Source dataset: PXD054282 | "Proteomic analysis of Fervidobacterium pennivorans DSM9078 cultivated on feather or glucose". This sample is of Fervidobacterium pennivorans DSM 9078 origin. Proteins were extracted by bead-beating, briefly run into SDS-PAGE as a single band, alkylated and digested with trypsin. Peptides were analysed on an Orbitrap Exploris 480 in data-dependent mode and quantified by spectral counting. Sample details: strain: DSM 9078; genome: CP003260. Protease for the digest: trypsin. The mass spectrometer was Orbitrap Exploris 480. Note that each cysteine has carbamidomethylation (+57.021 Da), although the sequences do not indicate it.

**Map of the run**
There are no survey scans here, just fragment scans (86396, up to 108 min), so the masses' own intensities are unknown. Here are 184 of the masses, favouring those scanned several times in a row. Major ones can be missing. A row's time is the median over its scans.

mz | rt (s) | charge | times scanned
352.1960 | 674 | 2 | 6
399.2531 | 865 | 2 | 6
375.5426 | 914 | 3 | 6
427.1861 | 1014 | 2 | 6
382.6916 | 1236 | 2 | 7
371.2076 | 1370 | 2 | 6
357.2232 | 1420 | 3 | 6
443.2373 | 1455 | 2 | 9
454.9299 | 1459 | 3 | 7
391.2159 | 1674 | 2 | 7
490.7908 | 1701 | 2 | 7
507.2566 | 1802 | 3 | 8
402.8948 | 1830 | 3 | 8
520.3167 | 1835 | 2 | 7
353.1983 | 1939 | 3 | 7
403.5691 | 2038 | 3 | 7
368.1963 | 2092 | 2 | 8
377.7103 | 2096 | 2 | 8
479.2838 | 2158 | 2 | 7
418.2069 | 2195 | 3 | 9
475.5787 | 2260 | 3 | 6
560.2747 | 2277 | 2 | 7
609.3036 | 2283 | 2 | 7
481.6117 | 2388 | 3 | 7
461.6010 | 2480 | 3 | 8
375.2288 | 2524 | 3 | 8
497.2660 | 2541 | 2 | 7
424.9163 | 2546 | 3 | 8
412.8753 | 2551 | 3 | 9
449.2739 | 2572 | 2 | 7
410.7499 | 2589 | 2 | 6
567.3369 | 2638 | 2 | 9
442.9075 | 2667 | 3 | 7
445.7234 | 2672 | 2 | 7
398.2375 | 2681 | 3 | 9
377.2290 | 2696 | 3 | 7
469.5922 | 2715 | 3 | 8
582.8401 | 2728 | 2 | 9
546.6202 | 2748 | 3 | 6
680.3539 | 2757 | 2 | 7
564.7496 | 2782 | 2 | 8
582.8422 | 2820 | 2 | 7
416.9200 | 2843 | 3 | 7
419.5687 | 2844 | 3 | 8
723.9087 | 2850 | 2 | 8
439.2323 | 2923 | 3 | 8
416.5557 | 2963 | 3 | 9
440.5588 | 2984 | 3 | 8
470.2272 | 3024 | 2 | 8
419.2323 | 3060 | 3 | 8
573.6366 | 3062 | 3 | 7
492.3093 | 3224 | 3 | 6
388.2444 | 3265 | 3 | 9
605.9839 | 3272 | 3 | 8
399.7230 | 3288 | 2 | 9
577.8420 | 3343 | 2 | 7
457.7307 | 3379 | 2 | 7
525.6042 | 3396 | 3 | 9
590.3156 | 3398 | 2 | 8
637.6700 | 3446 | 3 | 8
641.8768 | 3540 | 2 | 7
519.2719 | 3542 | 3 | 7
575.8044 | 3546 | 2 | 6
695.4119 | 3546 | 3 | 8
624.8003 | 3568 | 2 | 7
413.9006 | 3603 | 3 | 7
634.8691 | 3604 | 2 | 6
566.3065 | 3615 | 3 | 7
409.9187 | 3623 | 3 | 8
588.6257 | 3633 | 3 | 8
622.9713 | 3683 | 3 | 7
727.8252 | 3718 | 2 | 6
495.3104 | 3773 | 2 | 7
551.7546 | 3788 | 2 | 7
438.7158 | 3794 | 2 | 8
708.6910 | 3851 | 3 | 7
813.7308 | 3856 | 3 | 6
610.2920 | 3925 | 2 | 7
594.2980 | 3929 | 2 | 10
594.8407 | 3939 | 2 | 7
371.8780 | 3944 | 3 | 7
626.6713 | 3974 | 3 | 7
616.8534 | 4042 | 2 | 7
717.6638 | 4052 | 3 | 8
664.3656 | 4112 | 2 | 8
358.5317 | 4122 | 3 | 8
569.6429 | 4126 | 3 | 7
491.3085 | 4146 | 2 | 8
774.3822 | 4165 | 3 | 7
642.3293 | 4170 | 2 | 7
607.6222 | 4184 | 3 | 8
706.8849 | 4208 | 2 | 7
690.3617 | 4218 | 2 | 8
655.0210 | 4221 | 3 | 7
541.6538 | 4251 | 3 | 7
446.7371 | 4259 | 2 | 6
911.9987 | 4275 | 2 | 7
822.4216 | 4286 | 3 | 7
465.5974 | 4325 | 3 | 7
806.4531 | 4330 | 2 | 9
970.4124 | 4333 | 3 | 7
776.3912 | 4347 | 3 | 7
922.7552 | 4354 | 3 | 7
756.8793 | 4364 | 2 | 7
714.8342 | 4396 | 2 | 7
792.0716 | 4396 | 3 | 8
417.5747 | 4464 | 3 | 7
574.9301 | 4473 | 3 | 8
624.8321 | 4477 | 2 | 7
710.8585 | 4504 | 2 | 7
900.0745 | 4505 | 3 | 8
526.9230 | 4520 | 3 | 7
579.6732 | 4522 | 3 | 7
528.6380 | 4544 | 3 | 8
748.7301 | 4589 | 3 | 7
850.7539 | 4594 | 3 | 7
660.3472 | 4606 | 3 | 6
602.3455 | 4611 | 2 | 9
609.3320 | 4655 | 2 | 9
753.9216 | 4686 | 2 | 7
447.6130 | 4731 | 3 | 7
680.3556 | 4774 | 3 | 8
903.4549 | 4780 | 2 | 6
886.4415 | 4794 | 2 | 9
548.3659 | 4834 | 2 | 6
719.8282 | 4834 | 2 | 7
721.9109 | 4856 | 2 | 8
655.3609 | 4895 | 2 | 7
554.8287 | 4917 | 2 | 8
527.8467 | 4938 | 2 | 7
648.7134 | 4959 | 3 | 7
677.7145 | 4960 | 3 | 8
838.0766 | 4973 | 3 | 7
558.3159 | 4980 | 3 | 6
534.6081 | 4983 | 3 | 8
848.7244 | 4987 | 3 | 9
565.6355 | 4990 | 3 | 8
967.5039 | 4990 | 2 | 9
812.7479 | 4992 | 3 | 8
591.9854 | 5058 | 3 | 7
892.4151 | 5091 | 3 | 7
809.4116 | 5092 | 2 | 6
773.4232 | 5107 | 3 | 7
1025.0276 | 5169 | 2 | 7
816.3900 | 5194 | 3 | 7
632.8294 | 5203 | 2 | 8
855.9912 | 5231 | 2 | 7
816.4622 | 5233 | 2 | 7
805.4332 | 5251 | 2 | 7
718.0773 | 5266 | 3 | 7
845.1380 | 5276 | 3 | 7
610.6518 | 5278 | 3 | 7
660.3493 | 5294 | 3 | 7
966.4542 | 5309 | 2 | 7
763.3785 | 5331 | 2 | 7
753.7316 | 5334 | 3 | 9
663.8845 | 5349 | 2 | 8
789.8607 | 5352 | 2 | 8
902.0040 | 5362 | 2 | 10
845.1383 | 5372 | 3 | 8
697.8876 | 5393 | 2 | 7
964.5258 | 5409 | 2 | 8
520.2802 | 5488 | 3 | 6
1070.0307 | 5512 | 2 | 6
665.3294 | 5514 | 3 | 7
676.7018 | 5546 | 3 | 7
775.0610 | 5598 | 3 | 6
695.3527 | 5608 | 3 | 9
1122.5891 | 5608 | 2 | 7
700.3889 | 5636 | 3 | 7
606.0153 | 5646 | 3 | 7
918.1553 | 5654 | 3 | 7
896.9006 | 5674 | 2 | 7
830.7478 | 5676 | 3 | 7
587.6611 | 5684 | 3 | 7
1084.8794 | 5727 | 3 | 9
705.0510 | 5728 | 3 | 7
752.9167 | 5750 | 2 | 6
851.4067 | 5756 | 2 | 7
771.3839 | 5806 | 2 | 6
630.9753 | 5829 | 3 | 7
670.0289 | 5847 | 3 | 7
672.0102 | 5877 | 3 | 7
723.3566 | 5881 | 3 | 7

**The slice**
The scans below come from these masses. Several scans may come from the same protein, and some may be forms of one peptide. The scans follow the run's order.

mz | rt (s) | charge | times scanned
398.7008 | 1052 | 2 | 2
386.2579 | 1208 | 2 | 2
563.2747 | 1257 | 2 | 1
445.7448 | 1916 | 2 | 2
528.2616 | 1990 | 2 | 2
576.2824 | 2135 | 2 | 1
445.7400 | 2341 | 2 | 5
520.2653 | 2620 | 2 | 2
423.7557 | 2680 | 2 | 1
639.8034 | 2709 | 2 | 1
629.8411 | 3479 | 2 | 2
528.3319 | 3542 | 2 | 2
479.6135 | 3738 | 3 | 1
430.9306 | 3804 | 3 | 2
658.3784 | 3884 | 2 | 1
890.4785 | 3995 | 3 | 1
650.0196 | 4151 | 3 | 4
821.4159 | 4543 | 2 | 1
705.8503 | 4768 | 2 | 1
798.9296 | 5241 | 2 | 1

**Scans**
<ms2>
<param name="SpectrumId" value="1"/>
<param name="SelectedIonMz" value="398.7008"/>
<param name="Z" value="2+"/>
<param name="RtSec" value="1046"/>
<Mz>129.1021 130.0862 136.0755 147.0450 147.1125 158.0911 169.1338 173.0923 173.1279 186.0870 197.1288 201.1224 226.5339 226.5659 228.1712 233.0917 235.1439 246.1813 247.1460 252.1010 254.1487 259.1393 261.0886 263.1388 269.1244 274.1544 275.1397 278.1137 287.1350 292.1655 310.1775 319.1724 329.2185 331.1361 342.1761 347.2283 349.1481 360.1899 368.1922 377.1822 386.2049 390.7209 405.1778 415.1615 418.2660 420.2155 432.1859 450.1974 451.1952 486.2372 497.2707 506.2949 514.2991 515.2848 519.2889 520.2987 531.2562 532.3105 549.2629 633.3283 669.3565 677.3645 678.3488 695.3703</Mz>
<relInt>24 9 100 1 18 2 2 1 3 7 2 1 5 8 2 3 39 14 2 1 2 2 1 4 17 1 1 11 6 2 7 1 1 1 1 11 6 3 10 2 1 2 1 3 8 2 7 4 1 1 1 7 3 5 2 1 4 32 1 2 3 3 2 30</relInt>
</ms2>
Peak assignments:
| m/z | ion |
|---|---|
| 136.0755 | Y immonium |
| 158.0911 | y_1-NH3 |
| 261.0886 | b_2-NH3 |
| 278.1137 | b_2 |
| 319.1724 | y_3 |
| 377.1822 | b_3 |
| 420.2155 | y_4 |
| 519.2889 | y_5 |
| 633.3283 | y_6 |
Candidate sequences:
  YNVTGSR - tentative, 40%
  something else - tentative, 60%

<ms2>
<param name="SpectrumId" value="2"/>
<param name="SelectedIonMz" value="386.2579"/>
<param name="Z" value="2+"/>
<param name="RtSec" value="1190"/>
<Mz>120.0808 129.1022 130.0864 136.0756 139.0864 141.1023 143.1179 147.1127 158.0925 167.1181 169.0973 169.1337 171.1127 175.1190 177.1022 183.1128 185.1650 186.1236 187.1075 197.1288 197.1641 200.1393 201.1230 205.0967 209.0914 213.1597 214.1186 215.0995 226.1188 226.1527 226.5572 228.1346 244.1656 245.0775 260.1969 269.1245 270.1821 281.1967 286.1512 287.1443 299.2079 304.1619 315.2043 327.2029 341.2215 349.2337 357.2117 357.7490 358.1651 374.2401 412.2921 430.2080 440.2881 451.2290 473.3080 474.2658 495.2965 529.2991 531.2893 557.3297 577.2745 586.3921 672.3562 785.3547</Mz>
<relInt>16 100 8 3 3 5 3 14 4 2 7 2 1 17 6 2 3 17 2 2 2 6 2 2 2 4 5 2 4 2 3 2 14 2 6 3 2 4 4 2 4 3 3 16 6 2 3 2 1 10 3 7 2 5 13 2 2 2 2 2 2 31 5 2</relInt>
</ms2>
Peak assignments:
| m/z | ion |
|---|---|
| 129.1022 | y_1-H2O |
| 130.0864 | y_1-NH3 |
| 147.1127 | y_1 |
| 169.0973 | b_2-NH3 |
| 186.1236 | b_2 |
| 260.1969 | y_2 |
| 281.1967 | b_3-H2O |
| 299.2079 | b_3 |
| 327.2029 | internal-LVN |
| 349.2337 | y_6-NH3++ |
| 357.2117 | y_3-NH3 |
| 357.7490 | y_6++ |
| 374.2401 | y_3 |
| 440.2881 | internal-LVNI |
| 473.3080 | y_4 |
| 495.2965 | b_5-NH3 |
| 586.3921 | y_5 |
Candidate sequences:
  GKLVNIK - firm, 99%

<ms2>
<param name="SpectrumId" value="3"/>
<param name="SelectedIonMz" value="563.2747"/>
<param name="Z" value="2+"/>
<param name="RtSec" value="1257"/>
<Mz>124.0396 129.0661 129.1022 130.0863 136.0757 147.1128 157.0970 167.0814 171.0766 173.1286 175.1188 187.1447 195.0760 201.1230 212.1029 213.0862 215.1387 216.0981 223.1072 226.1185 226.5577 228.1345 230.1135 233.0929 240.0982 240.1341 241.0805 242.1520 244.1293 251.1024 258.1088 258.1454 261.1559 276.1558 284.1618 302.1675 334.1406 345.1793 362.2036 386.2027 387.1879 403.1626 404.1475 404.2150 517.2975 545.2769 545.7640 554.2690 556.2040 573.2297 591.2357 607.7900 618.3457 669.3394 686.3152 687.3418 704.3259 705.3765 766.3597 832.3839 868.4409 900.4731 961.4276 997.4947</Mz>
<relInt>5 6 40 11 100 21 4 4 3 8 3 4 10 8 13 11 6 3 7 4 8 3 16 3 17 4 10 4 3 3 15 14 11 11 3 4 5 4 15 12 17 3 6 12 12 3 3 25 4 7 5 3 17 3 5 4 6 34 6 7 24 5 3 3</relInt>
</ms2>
Peak assignments:
| m/z | ion |
|---|---|
| 129.1022 | y_1-H2O |
| 130.0863 | y_1-NH3 |
| 136.0757 | Y immonium |
| 147.1128 | y_1 |
| 187.1447 | internal-TI-CO |
| 215.1387 | internal-TI |
| 223.1072 | internal-YS-CO |
| 230.1135 | a_2 |
| 233.0929 | internal-YS-H2O |
| 240.0982 | b_2-H2O |
| 241.0805 | b_2-NH3 |
| 242.1520 | internal-IQ |
| 251.1024 | internal-YS |
| 258.1088 | b_2 |
| 258.1454 | y_2-H2O |
| 276.1558 | y_2 |
| 386.2027 | y_3-H2O |
| 387.1879 | y_3-NH3 |
| 403.1626 | b_3-H2O |
| 404.1475 | b_3-NH3 |
| 404.2150 | y_3 |
| 517.2975 | y_4 |
| 554.2690 | parent-H2O++ |
| 591.2357 | b_5-H2O |
| 618.3457 | y_5 |
| 704.3259 | b_6-H2O |
| 705.3765 | y_6 |
| 832.3839 | b_7-H2O |
| 868.4409 | y_7 |
| 961.4276 | b_8-H2O |
Candidate sequences:
  QEYSTIQEK - firm, 99%

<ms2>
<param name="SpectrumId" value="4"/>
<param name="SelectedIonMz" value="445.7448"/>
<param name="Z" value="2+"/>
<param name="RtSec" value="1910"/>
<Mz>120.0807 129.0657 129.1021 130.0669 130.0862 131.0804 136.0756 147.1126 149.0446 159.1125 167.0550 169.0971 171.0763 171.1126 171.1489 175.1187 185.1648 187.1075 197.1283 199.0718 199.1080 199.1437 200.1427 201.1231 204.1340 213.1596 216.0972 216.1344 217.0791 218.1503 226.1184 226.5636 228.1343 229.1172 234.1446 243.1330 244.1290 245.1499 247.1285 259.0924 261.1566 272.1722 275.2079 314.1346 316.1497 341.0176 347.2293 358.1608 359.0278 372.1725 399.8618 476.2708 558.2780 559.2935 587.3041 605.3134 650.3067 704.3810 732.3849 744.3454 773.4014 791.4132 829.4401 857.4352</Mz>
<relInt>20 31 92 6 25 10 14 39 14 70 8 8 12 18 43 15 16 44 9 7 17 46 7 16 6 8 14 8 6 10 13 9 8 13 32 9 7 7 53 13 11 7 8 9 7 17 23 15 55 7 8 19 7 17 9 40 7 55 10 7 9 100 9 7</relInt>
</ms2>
Peak assignments:
| m/z | ion |
|---|---|
| 129.1021 | y_1-H2O |
| 130.0862 | y_1-NH3 |
| 147.1126 | y_1 |
| 159.1125 | a_2 |
| 169.0971 | b_2-H2O |
| 187.1075 | b_2 |
| 216.1344 | y_2-H2O |
| 234.1446 | y_2 |
| 316.1497 | internal-SVE |
| 347.2293 | y_3 |
| 358.1608 | internal-VEE |
| 476.2708 | y_4 |
| 587.3041 | y_5-H2O |
| 605.3134 | y_5 |
| 704.3810 | y_6 |
| 773.4014 | y_7-H2O |
| 791.4132 | y_7 |
Candidate sequences:
  VSVEELSK - firm, 99%

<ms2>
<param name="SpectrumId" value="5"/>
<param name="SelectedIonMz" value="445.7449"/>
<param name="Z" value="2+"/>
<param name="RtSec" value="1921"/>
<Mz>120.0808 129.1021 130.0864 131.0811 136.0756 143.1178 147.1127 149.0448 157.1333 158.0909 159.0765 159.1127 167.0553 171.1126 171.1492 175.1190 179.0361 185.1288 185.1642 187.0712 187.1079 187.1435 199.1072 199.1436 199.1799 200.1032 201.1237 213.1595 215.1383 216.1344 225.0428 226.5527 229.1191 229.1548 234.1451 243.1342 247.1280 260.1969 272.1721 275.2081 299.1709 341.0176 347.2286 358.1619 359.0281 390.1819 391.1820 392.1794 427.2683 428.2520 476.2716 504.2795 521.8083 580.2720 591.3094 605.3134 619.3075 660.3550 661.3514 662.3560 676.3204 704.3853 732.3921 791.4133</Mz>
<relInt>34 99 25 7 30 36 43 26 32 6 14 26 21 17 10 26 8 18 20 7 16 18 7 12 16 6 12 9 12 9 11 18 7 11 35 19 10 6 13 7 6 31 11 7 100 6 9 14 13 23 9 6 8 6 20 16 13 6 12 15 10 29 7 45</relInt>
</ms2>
Same precursor as scan 4 and at about the same time. Shared peaks include that scan's b_2, y_1, y_2, y_3, y_4, y_5, y_6 and y_7.
Peak assignments:
| m/z | ion |
|---|---|
| 129.1021 | y_1-H2O |
| 130.0864 | y_1-NH3 |
| 147.1127 | y_1 |
| 159.1127 | a_2 |
| 187.1079 | b_2 |
| 216.1344 | y_2-H2O |
| 234.1451 | y_2 |
| 347.2286 | y_3 |
| 358.1619 | internal-VEE |
| 476.2716 | y_4 |
| 605.3134 | y_5 |
| 704.3853 | y_6 |
| 791.4133 | y_7 |
Candidate sequences:
  VSVEELSK - firm, 99%

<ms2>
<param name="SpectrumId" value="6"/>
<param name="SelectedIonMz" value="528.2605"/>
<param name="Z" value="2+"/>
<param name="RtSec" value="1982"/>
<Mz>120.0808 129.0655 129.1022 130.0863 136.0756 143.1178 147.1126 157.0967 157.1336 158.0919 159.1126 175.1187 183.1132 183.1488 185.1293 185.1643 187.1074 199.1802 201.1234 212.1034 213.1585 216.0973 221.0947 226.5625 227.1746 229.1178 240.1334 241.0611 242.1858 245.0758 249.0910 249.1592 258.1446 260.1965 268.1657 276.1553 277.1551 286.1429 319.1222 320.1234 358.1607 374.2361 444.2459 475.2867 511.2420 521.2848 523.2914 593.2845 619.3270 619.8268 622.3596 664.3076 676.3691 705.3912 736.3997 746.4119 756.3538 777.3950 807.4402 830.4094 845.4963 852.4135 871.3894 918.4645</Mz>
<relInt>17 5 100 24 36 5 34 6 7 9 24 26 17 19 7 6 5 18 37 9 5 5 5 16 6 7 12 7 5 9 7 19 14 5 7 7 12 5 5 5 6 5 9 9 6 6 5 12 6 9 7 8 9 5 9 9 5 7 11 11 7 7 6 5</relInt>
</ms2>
Peak assignments:
| m/z | ion |
|---|---|
| 120.0808 | F immonium |
| 129.1022 | y_1-H2O |
| 130.0863 | y_1-NH3 |
| 147.1126 | y_1 |
| 221.0947 | a_2 |
| 242.1858 | y_2-H2O |
| 249.0910 | b_2 |
| 260.1965 | y_2 |
| 320.1234 | b_3 |
| 374.2361 | y_3 |
| 475.2867 | y_4 |
| 622.3596 | y_5 |
| 736.3997 | y_6 |
| 807.4402 | y_7 |
Candidate sequences:
  M[+15.9949]TANFTNLK - firm, 99%

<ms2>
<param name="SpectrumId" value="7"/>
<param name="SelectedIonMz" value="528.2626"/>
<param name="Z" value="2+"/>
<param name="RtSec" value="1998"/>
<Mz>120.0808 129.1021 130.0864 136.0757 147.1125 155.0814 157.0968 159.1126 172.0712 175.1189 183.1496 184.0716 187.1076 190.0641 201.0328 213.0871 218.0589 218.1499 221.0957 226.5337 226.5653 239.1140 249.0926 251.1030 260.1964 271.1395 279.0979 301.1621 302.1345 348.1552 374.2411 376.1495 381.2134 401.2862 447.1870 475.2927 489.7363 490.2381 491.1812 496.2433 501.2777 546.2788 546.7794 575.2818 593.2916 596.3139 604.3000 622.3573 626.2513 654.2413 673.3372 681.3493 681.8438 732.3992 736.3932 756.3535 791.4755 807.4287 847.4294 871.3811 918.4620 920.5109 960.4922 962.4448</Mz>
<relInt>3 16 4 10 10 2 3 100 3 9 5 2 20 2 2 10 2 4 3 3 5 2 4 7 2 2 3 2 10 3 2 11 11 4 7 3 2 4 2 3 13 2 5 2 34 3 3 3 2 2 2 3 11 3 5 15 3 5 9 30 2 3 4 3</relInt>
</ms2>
The same precursor as scan 6 and at about the same time. Recurring here: that scan's b_2, y_1, y_2, y_3, y_4, y_5, y_6 and y_7.
Peak assignments:
| m/z | ion |
|---|---|
| 120.0808 | F immonium |
| 129.1021 | y_1-H2O |
| 130.0864 | y_1-NH3 |
| 147.1125 | y_1 |
| 221.0957 | a_2 |
| 249.0926 | b_2 |
| 260.1964 | y_2 |
| 374.2411 | y_3 |
| 475.2927 | y_4 |
| 622.3573 | y_5 |
| 736.3932 | y_6 |
| 807.4287 | y_7 |
Candidate sequences:
  M[+15.9949]TANFTNLK - good, 90%

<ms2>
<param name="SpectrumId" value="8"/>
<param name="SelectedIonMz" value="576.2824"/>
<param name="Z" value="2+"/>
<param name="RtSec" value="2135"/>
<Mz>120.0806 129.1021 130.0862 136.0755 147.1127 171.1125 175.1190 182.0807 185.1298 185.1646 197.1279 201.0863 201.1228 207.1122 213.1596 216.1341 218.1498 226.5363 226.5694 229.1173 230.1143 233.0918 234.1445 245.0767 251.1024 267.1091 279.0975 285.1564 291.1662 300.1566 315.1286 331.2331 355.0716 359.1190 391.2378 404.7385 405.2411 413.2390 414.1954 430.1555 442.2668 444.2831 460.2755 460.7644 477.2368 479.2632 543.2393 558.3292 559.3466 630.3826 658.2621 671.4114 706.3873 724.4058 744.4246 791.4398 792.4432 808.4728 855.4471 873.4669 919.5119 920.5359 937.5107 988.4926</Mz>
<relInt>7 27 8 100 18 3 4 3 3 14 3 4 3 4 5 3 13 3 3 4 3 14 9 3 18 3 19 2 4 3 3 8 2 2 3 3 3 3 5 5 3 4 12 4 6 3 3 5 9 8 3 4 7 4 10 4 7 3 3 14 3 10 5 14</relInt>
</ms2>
Peak assignments:
| m/z | ion |
|---|---|
| 129.1021 | y_1-H2O |
| 130.0862 | y_1-NH3 |
| 136.0755 | Y immonium |
| 147.1127 | y_1 |
| 171.1125 | internal-AV |
| 185.1298 | internal-IA |
| 201.1228 | y_2-NH3 |
| 218.1498 | y_2 |
| 229.1173 | internal-VE |
| 245.0767 | internal-DE |
| 251.1024 | a_2 |
| 279.0975 | b_2 |
| 285.1564 | internal-NAV |
| 300.1566 | internal-AVE |
| 315.1286 | internal-ENA |
| 331.2331 | y_3 |
| 359.1190 | internal-DEN |
| 413.2390 | internal-AVEI |
| 414.1954 | internal-ENAV |
| 430.1555 | internal-DENA |
| 442.2668 | y_4-H2O |
| 460.2755 | y_4 |
| 559.3466 | y_5 |
| 630.3826 | y_6 |
| 744.4246 | y_7 |
| 873.4669 | y_8 |
| 988.4926 | y_9 |
Candidate sequences:
  YDENAVEIAK - firm, 99%

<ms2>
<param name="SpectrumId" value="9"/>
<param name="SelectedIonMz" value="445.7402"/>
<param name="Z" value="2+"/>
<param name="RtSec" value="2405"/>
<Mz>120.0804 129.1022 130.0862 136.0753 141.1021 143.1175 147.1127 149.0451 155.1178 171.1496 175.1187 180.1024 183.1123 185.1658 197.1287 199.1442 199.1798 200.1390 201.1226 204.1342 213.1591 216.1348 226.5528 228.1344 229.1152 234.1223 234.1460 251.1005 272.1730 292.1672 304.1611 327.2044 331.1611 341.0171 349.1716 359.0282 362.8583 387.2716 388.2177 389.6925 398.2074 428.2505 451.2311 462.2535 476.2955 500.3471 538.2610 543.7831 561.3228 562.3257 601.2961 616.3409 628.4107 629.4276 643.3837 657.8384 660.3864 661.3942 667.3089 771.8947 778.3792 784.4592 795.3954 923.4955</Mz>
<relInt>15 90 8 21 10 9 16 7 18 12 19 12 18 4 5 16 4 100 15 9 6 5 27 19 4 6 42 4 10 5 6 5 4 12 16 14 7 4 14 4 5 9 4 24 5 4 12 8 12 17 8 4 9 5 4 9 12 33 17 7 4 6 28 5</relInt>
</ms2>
Peak assignments:
| m/z | ion |
|---|---|
| 120.0804 | F immonium |
| 129.1022 | y_1-H2O |
| 130.0862 | y_1-NH3 |
| 147.1127 | y_1 |
| 204.1342 | y_2 |
| 234.1223 | a_2 |
| 388.2177 | y_4 |
Candidate sequences:
  NFQLPSGK - tentative, 55%
  something else - tentative, 45%

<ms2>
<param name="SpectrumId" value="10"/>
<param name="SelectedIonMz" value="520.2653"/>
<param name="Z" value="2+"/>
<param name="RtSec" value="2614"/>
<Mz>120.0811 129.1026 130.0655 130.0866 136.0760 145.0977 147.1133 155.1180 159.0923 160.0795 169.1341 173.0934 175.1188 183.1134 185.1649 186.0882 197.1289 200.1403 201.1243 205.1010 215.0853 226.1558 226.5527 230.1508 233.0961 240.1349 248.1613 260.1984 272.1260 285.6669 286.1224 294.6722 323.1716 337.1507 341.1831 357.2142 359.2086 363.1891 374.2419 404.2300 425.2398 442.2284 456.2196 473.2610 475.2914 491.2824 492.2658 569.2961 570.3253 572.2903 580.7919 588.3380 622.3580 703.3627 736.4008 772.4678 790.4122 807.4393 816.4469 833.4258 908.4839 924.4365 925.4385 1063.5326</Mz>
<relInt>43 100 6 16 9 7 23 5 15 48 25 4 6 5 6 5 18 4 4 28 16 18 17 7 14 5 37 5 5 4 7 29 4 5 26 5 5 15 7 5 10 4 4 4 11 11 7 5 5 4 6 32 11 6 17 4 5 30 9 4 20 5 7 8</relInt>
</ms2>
Relative to scan 6, this peptide measures about 15.99 Da lighter. Shared peaks include that scan's y_1, y_2, y_3, y_4, y_5, y_6 and y_7. Shifted by that mass: scan 6's b_2 to 233.0961.
Peak assignments:
| m/z | ion |
|---|---|
| 120.0811 | F immonium |
| 129.1026 | y_1-H2O |
| 130.0866 | y_1-NH3 |
| 147.1133 | y_1 |
| 205.1010 | a_2 |
| 215.0853 | b_2-H2O |
| 233.0961 | b_2 |
| 260.1984 | y_2 |
| 286.1224 | b_3-H2O |
| 357.2142 | y_3-NH3 |
| 374.2419 | y_3 |
| 475.2914 | y_4 |
| 622.3580 | y_5 |
| 736.4008 | y_6 |
| 790.4122 | y_7-NH3 |
| 807.4393 | y_7 |
| 908.4839 | y_8 |
Candidate sequences:
  MTANFTNLK - firm, 99%

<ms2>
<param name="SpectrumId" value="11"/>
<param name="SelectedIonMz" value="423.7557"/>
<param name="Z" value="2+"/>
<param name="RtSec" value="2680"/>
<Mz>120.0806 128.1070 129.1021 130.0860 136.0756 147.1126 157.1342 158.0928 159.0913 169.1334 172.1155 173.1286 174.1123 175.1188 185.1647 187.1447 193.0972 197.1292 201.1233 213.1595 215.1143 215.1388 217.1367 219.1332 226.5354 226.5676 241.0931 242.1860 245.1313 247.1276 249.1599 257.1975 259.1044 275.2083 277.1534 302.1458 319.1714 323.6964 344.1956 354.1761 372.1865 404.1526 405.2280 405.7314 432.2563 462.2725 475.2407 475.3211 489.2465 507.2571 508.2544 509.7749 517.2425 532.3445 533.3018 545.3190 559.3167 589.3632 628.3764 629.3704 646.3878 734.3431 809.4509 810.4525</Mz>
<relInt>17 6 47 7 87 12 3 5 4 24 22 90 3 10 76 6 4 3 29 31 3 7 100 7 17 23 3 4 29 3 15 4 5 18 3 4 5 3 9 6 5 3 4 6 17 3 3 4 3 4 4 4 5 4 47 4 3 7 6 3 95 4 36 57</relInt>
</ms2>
Peak assignments:
| m/z | ion |
|---|---|
| 158.0928 | y_1-NH3 |
| 173.1286 | a_2 |
| 175.1188 | y_1 |
| 201.1233 | b_2 |
| 215.1143 | y_2-NH3 |
| 302.1458 | y_3-NH3 |
| 319.1714 | y_3 |
| 323.6964 | y_6++ |
| 432.2563 | y_4 |
| 533.3018 | y_5 |
| 628.3764 | y_6-H2O |
| 646.3878 | y_6 |
Candidate sequences:
  SIITLSGR - good, 85%
  something else - speculative, 15%
Looks chimeric with: VLMLYGGGSIKK (3+, m/z 422.58): y_1 147.1126, b_2 213.1595, y_2 275.2083, y_4 475.3211, y_5 532.3445, y_6 589.3632, y_8 809.4509

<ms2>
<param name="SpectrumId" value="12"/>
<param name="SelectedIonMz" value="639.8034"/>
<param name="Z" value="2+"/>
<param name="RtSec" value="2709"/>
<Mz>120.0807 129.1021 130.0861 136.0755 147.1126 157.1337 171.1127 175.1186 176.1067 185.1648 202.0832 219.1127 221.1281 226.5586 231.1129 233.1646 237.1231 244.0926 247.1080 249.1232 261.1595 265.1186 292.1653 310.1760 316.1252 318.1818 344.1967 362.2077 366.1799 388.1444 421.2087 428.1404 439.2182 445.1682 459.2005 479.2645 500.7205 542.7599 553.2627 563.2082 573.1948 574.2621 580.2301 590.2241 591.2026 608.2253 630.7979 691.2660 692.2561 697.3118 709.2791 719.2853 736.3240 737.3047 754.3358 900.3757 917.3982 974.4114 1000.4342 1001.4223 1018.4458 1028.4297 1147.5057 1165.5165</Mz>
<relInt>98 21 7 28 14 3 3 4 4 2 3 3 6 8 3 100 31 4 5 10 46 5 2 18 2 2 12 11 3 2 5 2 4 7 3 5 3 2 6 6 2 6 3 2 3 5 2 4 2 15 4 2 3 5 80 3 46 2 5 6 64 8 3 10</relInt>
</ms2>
Peak assignments:
| m/z | ion |
|---|---|
| 120.0807 | F immonium |
| 129.1021 | y_1-H2O |
| 130.0861 | y_1-NH3 |
| 136.0755 | Y immonium |
| 147.1126 | y_1 |
| 202.0832 | internal-SN |
| 221.1281 | internal-FT-CO |
| 231.1129 | internal-FT-H2O |
| 233.1646 | a_2 |
| 237.1231 | internal-TY-CO |
| 244.0926 | internal-NE |
| 247.1080 | internal-TY-H2O |
| 249.1232 | internal-FT |
| 261.1595 | b_2 |
| 265.1186 | internal-TY |
| 292.1653 | y_2-H2O |
| 310.1760 | y_2 |
| 316.1252 | internal-GGSN |
| 344.1967 | b_3-H2O |
| 362.2077 | b_3 |
| 388.1444 | internal-GSNE |
| 421.2087 | y_3-H2O |
| 439.2182 | y_3 |
| 459.2005 | y_8++ |
| 500.7205 | y_9-H2O++ |
| 553.2627 | y_4 |
| 630.7979 | parent-H2O++ |
| 697.3118 | y_6 |
| 736.3240 | y_7-H2O |
| 737.3047 | y_7-NH3 |
| 754.3358 | y_7 |
| 900.3757 | y_8-NH3 |
| 917.3982 | y_8 |
| 1000.4342 | y_9-H2O |
| 1001.4223 | y_9-NH3 |
| 1018.4458 | y_9 |
| 1147.5057 | y_10-H2O |
| 1165.5165 | y_10 |
Candidate sequences:
  LFTYGGSNEYK - firm, 99%

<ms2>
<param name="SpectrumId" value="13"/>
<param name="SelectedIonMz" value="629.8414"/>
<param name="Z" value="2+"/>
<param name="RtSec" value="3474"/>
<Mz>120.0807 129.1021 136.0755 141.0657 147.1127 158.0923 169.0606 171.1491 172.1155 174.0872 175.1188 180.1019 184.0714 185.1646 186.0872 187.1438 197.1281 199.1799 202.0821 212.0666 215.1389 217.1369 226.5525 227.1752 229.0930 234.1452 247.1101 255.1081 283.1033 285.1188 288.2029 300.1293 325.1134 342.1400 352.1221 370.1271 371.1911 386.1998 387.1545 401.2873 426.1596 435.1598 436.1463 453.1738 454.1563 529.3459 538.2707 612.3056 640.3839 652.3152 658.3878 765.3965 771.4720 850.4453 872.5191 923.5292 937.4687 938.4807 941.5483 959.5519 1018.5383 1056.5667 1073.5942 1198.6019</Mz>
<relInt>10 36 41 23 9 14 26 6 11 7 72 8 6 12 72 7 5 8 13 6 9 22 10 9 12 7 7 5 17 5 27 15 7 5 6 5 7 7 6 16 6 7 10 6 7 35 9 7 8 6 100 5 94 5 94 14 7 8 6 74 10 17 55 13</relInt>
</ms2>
Peak assignments:
| m/z | ion |
|---|---|
| 158.0923 | a_2 |
| 169.0606 | b_2-NH3 |
| 174.0872 | internal-NS-CO |
| 175.1188 | y_1 |
| 184.0714 | internal-NS-H2O |
| 186.0872 | b_2 |
| 187.1438 | internal-TI-CO |
| 197.1281 | internal-TI-H2O |
| 199.1799 | internal-IL-CO |
| 202.0821 | internal-NS |
| 215.1389 | internal-TI |
| 227.1752 | internal-IL |
| 229.0930 | internal-NN |
| 283.1033 | b_3-NH3 |
| 288.2029 | y_2 |
| 300.1293 | b_3 |
| 371.1911 | internal-IEQ |
| 401.2873 | y_3 |
| 529.3459 | y_4 |
| 640.3839 | y_5-H2O |
| 658.3878 | y_5 |
| 771.4720 | y_6 |
| 872.5191 | y_7 |
| 941.5483 | y_8-H2O |
| 959.5519 | y_8 |
| 1056.5667 | y_9-NH3 |
| 1073.5942 | y_9 |
Candidate sequences:
  ANNSTIEQILR - firm, 99%

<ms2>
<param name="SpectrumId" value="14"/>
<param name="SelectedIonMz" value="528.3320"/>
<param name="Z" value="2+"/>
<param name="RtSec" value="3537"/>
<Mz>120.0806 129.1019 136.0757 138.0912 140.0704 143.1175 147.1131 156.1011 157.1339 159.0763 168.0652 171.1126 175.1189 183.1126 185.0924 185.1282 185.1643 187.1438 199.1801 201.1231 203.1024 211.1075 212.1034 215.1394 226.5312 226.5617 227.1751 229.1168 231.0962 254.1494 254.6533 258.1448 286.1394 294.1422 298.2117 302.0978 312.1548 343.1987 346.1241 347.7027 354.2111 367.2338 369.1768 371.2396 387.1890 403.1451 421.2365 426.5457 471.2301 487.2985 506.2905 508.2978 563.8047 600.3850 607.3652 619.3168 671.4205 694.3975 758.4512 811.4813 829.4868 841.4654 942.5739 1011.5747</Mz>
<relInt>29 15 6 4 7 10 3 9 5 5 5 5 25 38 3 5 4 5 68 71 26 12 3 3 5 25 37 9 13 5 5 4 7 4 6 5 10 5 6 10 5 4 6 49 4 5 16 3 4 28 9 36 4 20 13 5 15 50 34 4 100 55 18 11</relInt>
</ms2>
Peak assignments:
| m/z | ion |
|---|---|
| 175.1189 | y_1 |
| 199.1801 | a_2 |
| 227.1751 | b_2 |
| 298.2117 | b_3 |
| 343.1987 | internal-LASA |
| 367.2338 | b_4-H2O |
| 487.2985 | y_5 |
| 600.3850 | y_6 |
| 671.4205 | y_7 |
| 758.4512 | y_8 |
| 811.4813 | y_9-H2O |
| 829.4868 | y_9 |
| 942.5739 | y_10 |
Candidate sequences:
  ILASAIGLAAR - firm, 99%

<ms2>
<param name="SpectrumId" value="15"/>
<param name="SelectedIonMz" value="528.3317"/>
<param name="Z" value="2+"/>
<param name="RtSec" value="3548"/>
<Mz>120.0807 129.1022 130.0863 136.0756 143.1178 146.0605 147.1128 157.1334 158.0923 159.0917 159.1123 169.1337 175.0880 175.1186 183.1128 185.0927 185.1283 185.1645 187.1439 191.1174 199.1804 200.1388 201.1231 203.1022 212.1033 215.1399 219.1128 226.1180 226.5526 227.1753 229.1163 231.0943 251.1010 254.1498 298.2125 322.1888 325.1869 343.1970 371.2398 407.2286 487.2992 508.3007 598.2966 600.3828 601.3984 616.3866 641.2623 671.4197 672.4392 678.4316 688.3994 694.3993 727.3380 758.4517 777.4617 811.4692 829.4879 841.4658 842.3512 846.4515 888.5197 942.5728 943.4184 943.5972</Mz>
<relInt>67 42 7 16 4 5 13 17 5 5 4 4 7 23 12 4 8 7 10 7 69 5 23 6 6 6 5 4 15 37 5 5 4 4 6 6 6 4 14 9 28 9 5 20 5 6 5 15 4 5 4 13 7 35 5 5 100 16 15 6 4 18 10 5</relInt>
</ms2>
Same precursor as scan 14 and at about the same time. Recurring here: that scan's b_3, y_1, y_5, y_6, y_7, y_8, y_9 and y_10.
Peak assignments:
| m/z | ion |
|---|---|
| 157.1334 | internal-LA-CO |
| 158.0923 | y_1-NH3 |
| 175.1186 | y_1 |
| 185.1283 | internal-LA |
| 199.1804 | a_2 |
| 227.1753 | b_2 |
| 298.2125 | b_3 |
| 343.1970 | internal-LASA |
| 487.2992 | y_5 |
| 600.3828 | y_6 |
| 671.4197 | y_7 |
| 758.4517 | y_8 |
| 829.4879 | y_9 |
| 942.5728 | y_10 |
Candidate sequences:
  ILASAIGLAAR - firm, 99%

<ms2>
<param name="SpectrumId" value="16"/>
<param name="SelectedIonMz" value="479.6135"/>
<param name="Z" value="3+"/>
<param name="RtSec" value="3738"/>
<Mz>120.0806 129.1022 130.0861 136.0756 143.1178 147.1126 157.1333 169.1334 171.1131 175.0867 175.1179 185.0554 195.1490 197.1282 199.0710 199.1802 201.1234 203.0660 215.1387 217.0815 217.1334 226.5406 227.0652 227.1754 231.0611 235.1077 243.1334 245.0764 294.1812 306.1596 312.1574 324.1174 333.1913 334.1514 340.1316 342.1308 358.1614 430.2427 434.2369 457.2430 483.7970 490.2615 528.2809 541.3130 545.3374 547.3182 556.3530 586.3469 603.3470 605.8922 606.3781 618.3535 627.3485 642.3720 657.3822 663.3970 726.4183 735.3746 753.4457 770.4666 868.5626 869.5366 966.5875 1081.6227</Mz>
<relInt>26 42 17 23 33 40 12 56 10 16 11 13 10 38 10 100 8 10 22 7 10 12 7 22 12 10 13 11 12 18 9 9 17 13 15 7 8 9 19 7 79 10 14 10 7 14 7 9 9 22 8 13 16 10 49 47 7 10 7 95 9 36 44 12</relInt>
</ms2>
Peak assignments:
| m/z | ion |
|---|---|
| 129.1022 | y_1-H2O |
| 130.0861 | y_1-NH3 |
| 147.1126 | y_1 |
| 169.1334 | internal-PV-CO |
| 197.1282 | internal-PV |
| 199.1802 | a_2 |
| 215.1387 | internal-LE-CO |
| 217.0815 | internal-ED-CO |
| 227.0652 | internal-ED-H2O |
| 227.1754 | b_2 |
| 243.1334 | internal-LE |
| 245.0764 | internal-ED |
| 312.1574 | internal-DPV |
| 324.1174 | internal-EDP-H2O |
| 333.1913 | y_2 |
| 342.1308 | internal-EDP |
| 358.1614 | internal-LED |
| 430.2427 | y_3 |
| 483.7970 | y_8++ |
| 541.3130 | y_9++ |
| 586.3469 | y_4 |
| 657.3822 | y_5 |
| 753.4457 | y_6-NH3 |
| 770.4666 | y_6 |
| 869.5366 | y_7 |
| 966.5875 | y_8 |
| 1081.6227 | y_9 |
Candidate sequences:
  LLEDPVIARPWK - firm, 99%
Looks chimeric with: DDVVAYFK (2+, m/z 478.74): b_2 231.0611, y_2 294.1812, y_3 457.2430, y_4 528.2809, y_5 627.3485, y_6 726.4183

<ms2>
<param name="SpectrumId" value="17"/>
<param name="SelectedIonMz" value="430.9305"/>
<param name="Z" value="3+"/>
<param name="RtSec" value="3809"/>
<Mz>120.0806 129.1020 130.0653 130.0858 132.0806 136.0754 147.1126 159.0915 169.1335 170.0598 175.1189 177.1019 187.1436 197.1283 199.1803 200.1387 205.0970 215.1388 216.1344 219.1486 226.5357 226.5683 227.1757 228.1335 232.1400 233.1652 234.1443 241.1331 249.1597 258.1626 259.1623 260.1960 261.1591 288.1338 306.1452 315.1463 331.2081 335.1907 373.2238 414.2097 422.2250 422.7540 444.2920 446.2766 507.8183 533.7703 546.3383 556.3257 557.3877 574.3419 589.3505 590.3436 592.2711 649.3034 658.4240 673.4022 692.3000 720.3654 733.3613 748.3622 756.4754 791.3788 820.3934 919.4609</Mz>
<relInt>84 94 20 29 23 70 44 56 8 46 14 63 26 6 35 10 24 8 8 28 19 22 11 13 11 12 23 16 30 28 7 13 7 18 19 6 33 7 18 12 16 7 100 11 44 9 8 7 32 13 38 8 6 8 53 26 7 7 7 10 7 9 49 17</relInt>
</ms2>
Peak assignments:
| m/z | ion |
|---|---|
| 129.1020 | y_1-H2O |
| 130.0858 | y_1-NH3 |
| 136.0754 | Y immonium |
| 147.1126 | y_1 |
| 216.1344 | y_2-H2O |
| 234.1443 | y_2 |
| 249.1597 | a_2 |
| 335.1907 | y_3 |
| 373.2238 | y_7++ |
| 422.2250 | y_4 |
| 507.8183 | y_9++ |
| 546.3383 | b_4 |
| 589.3505 | y_10++ |
| 756.4754 | b_6 |
Candidate sequences:
  LYIRLPLSTSK - firm, 99%

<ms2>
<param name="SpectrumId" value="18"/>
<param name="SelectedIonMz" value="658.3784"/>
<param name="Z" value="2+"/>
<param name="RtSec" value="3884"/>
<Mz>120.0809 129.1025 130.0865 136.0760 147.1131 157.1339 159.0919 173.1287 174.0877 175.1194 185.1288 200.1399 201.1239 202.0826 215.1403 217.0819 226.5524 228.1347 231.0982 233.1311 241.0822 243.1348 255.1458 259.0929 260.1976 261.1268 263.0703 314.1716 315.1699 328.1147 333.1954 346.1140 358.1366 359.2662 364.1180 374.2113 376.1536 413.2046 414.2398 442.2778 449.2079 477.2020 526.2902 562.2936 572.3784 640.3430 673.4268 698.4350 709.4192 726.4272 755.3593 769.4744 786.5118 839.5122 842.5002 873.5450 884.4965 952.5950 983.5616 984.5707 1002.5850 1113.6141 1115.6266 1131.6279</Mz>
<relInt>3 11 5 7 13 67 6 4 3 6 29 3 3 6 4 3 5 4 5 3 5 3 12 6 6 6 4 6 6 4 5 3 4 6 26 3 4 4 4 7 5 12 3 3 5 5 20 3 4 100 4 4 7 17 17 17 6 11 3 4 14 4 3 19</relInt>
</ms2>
Peak assignments:
| m/z | ion |
|---|---|
| 129.1025 | y_1-H2O |
| 130.0865 | y_1-NH3 |
| 147.1131 | y_1 |
| 157.1339 | a_2 |
| 185.1288 | b_2 |
| 260.1976 | y_2 |
| 314.1716 | b_3 |
| 315.1699 | internal-TNV |
| 359.2662 | y_3 |
| 572.3784 | y_5 |
| 673.4268 | y_6 |
| 786.5118 | y_7 |
| 873.5450 | y_8 |
| 984.5707 | y_9-H2O |
| 1002.5850 | y_9 |
| 1113.6141 | y_10-H2O |
| 1131.6279 | y_10 |
Candidate sequences:
  AIEESITNVVIK - firm, 99%

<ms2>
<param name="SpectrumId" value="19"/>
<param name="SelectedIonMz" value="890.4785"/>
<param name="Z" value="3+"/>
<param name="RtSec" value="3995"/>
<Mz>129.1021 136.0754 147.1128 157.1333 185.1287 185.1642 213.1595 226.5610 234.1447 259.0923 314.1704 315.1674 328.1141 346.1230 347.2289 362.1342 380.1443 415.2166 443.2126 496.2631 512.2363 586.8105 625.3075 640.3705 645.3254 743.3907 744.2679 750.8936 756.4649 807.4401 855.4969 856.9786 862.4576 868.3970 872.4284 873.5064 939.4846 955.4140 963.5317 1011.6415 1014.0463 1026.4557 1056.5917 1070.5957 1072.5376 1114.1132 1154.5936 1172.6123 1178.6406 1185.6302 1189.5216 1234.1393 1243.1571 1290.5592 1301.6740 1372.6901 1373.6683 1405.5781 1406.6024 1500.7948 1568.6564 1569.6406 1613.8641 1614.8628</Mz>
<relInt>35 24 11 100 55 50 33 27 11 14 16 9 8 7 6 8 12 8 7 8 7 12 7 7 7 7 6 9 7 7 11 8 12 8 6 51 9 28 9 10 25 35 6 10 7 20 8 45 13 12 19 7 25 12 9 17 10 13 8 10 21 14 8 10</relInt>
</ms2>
Against scan 18, this peptide measures about 1353.67 Da heavier. The peaks in common include scan 18's b_2, b_3 and y_1. Shifted by that mass: scan 18's y_2 to 1613.8641 (y_15 here).
Peak assignments:
| m/z | ion |
|---|---|
| 129.1021 | y_1-H2O |
| 147.1128 | y_1 |
| 157.1333 | a_2 |
| 185.1287 | b_2 |
| 234.1447 | y_2 |
| 259.0923 | internal-EE |
| 314.1704 | b_3 |
| 315.1674 | internal-TNV |
| 328.1141 | internal-EES-H2O |
| 346.1230 | internal-EES |
| 347.2289 | y_3 |
| 415.2166 | a_4 |
| 443.2126 | b_4 |
| 512.2363 | b_5-H2O |
| 586.8105 | y_11++ |
| 640.3705 | b_12-H2O++ |
| 750.8936 | y_14++ |
| 807.4401 | y_15++ |
| 855.4969 | y_8-H2O |
| 856.9786 | y_16++ |
| 873.5064 | y_8 |
| 939.4846 | b_9-H2O |
| 963.5317 | y_18++ |
| 1014.0463 | y_19++ |
| 1070.5957 | y_20++ |
| 1114.1132 | y_21++ |
| 1154.5936 | y_11-H2O |
| 1172.6123 | y_11 |
| 1178.6406 | y_22++ |
| 1234.1393 | y_23-H2O++ |
| 1243.1571 | y_23++ |
| 1301.6740 | y_12 |
| 1372.6901 | y_13 |
| 1500.7948 | y_14 |
| 1613.8641 | y_15 |
| 1614.8628 | y_15 isotope |
Candidate sequences:
  AIEESITNVVIKAEPSDPSKDVISK - firm, 99%
Looks chimeric with: VIYDTYASNEEMFAK (2+, m/z 890.91): b_2 213.1595, y_8 955.4140, y_9 1026.4557, y_10 1189.5216, y_11 1290.5592, y_13 1568.6564

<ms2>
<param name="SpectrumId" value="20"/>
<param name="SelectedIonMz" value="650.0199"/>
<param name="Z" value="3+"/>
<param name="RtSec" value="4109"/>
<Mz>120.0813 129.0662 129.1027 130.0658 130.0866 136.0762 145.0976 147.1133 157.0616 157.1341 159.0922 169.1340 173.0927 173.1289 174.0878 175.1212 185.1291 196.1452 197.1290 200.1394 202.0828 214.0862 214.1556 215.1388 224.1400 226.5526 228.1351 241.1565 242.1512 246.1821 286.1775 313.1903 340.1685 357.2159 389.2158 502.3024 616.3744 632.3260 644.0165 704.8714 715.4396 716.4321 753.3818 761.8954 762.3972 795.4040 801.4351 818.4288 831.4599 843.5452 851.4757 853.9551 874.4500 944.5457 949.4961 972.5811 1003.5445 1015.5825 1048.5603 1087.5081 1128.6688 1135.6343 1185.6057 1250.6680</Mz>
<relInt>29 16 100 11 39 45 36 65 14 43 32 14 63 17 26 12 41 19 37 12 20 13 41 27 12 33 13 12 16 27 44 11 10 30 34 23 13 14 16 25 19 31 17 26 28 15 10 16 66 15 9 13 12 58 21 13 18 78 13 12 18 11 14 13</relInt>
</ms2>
Peak assignments:
| m/z | ion |
|---|---|
| 129.1027 | y_1-H2O |
| 130.0866 | y_1-NH3 |
| 136.0762 | Y immonium |
| 147.1133 | y_1 |
| 214.1556 | a_2 |
| 224.1400 | b_2-H2O |
| 242.1512 | b_2 |
| 246.1821 | y_2 |
| 313.1903 | b_3 |
| 616.3744 | y_5 |
| 644.0165 | parent-H2O+++ |
| 704.8714 | y_12++ |
| 715.4396 | y_6 |
| 753.3818 | y_13-NH3++ |
| 761.8954 | y_13++ |
| 762.3972 | y_13++ isotope |
| 795.4040 | b_14++ |
| 818.4288 | y_14++ |
| 843.5452 | y_7 |
| 853.9551 | y_15++ |
| 972.5811 | y_8 |
| 1087.5081 | b_10-H2O |
| 1135.6343 | y_9 |
| 1250.6680 | y_10 |
Candidate sequences:
  QLALNGTDYEKVQELVK - firm, 99%
Looks chimeric with: TAIAIDTIINQK (2+, m/z 650.88): b_2 173.0927, b_3 286.1775, b_4 357.2159, y_3 389.2158, y_4 502.3024, y_6 716.4321, y_7 831.4599, y_8 944.5457, y_9 1015.5825, y_10 1128.6688

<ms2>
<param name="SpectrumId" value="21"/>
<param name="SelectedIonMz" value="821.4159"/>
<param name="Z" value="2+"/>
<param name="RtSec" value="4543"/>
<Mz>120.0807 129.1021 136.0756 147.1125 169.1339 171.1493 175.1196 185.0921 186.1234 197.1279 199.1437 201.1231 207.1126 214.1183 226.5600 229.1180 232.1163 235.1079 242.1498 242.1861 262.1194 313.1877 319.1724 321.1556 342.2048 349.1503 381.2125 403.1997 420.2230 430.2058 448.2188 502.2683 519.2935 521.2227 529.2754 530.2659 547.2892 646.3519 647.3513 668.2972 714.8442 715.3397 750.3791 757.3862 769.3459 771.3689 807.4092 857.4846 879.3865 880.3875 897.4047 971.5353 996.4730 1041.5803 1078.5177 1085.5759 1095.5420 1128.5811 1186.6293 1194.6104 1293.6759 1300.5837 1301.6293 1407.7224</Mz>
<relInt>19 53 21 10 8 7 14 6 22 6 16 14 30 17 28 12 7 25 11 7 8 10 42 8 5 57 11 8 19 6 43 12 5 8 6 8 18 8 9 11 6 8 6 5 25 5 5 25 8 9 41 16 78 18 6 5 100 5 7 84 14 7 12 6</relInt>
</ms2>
Peak assignments:
| m/z | ion |
|---|---|
| 120.0807 | F immonium |
| 171.1493 | internal-VV-CO |
| 175.1196 | y_1 |
| 186.1234 | internal-NV-CO |
| 199.1437 | internal-VV |
| 207.1126 | a_2 |
| 214.1183 | internal-NV |
| 235.1079 | b_2 |
| 262.1194 | internal-FN |
| 313.1877 | internal-NVV |
| 319.1724 | y_3 |
| 321.1556 | a_3 |
| 349.1503 | b_3 |
| 420.2230 | a_4 |
| 430.2058 | b_4-H2O |
| 448.2188 | b_4 |
| 519.2935 | a_5 |
| 529.2754 | b_5-H2O |
| 530.2659 | b_5-NH3 |
| 547.2892 | b_5 |
| 646.3519 | b_6 |
| 668.2972 | y_6 |
| 769.3459 | y_7 |
| 879.3865 | y_8-H2O |
| 897.4047 | y_8 |
| 996.4730 | y_9 |
| 1078.5177 | y_10-NH3 |
| 1095.5420 | y_10 |
| 1194.6104 | y_11 |
| 1293.6759 | y_12 |
| 1407.7224 | y_13 |
Candidate sequences:
  SFNVVVVQTFSDGSR - firm, 99%

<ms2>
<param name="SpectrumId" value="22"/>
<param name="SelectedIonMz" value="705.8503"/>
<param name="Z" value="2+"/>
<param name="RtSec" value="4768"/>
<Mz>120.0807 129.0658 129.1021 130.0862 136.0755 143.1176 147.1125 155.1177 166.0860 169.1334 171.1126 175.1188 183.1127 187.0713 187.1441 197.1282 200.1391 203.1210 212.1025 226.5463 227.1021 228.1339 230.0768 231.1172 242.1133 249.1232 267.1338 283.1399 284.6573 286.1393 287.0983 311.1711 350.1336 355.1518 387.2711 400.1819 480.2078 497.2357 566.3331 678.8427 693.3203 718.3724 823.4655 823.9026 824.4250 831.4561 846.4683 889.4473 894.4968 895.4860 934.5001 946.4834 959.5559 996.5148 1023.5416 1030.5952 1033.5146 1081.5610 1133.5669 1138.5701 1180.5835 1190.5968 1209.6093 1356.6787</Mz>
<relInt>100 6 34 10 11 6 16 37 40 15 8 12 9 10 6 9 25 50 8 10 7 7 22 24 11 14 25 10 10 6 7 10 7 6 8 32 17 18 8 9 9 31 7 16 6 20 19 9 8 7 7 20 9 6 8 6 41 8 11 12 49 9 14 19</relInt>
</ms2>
Peak assignments:
| m/z | ion |
|---|---|
| 120.0807 | F immonium |
| 175.1188 | y_1 |
| 203.1210 | a_2 |
| 231.1172 | b_2 |
| 350.1336 | internal-FSD |
| 387.2711 | y_3 |
| 693.3203 | b_6 |
| 718.3724 | y_6 |
| 831.4561 | y_7 |
| 946.4834 | y_8 |
| 1033.5146 | y_9 |
| 1180.5835 | y_10 |
Candidate sequences:
  VMFSDISEDIVR - firm, 99%

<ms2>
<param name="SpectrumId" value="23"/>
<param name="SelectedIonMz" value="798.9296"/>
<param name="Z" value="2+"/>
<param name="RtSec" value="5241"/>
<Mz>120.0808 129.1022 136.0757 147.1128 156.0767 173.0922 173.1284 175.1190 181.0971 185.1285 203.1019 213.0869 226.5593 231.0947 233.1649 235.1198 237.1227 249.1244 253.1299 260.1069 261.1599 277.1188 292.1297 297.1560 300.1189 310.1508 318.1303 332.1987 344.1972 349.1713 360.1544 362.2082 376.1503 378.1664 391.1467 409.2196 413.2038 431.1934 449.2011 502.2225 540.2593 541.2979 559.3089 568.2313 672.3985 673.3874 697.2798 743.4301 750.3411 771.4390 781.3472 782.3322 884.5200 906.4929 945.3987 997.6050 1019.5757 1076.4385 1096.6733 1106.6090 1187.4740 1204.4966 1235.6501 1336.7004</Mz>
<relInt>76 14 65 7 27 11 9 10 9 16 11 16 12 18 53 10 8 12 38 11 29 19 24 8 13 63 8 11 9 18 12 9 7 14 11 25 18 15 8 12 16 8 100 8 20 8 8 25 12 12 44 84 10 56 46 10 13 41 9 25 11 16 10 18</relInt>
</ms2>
Peak assignments:
| m/z | ion |
|---|---|
| 120.0808 | F immonium |
| 129.1022 | y_1-H2O |
| 136.0757 | Y immonium |
| 147.1128 | y_1 |
| 233.1649 | a_2 |
| 261.1599 | b_2 |
| 300.1189 | internal-TES-H2O |
| 318.1303 | internal-TES |
| 344.1972 | b_3-H2O |
| 349.1713 | y_3 |
| 360.1544 | internal-FTE-H2O |
| 362.2082 | b_3 |
| 378.1664 | internal-FTE |
| 413.2038 | internal-PLSD |
| 541.2979 | y_5-H2O |
| 559.3089 | y_5 |
| 672.3985 | y_6 |
| 743.4301 | y_7 |
| 906.4929 | y_8 |
| 1019.5757 | y_9 |
| 1106.6090 | y_10 |
| 1235.6501 | y_11 |
| 1336.7004 | y_12 |
Candidate sequences:
  LFTESIYALPLSDK - firm, 99%
Looks chimeric with: ETYQMFTEMMMR (2+, m/z 799.33): y_1 175.1190, y_5 697.2798, y_7 945.3987, y_8 1076.4385, y_9 1204.4966

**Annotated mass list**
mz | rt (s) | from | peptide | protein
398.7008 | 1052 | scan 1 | YNVTGSR (only a guess) | Type II secretory pathway, component PulD (H9UDZ1), if the peptide is right
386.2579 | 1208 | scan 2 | GKLVNIK | Type II secretory pathway, component PulD (H9UDZ1)
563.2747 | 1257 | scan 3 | QEYSTIQEK | Type II secretory pathway, component PulD (H9UDZ1)
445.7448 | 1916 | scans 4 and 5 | VSVEELSK | Type II secretory pathway, component PulD (H9UDZ1)
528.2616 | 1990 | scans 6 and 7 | M[+15.9949]TANFTNLK | Type II secretory pathway, component PulD (H9UDZ1)
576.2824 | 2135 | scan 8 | YDENAVEIAK | Type II secretory pathway, component PulD (H9UDZ1)
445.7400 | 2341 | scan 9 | NFQLPSGK (uncertain) | Type II secretory pathway, component PulD (H9UDZ1), if the peptide is right
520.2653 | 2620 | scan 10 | MTANFTNLK | Type II secretory pathway, component PulD (H9UDZ1)
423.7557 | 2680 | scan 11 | SIITLSGR | Type II secretory pathway, component PulD (H9UDZ1)
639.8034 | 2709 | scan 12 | LFTYGGSNEYK | Type II secretory pathway, component PulD (H9UDZ1)
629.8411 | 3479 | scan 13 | ANNSTIEQILR | Type II secretory pathway, component PulD (H9UDZ1)
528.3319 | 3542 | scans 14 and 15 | ILASAIGLAAR | Type II secretory pathway, component PulD (H9UDZ1)
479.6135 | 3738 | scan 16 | LLEDPVIARPWK | Type II secretory pathway, component PulD (H9UDZ1)
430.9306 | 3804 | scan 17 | LYIRLPLSTSK | Type II secretory pathway, component PulD (H9UDZ1)
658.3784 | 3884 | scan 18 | AIEESITNVVIK | Type II secretory pathway, component PulD (H9UDZ1)
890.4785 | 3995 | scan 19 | AIEESITNVVIKAEPSDPSKDVISK | Type II secretory pathway, component PulD (H9UDZ1)
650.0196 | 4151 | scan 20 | QLALNGTDYEKVQELVK | Type II secretory pathway, component PulD (H9UDZ1)
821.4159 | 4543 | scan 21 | SFNVVVVQTFSDGSR | Type II secretory pathway, component PulD (H9UDZ1)
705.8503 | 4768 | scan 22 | VMFSDISEDIVR | Type II secretory pathway, component PulD (H9UDZ1)
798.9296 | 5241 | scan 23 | LFTESIYALPLSDK | Type II secretory pathway, component PulD (H9UDZ1)

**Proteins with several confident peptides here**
- Scans 2, 3, 4, 5, 6, 7, 8, 10, 11, 12, 13, 14, 15, 16, 17, 18, 19, 20, 21, 22 and 23: 17 peptides of Type II secretory pathway, component PulD (Ferpe_1676, H9UDZ1). These scans cover residues 116-126, 129-137, 161-178, 219-240, 243-264, 311-327, 385-408, 467-481, 496-520, 541-549 and 560-577 of its 1395 residues. Scans 1 and 9 may belong here too.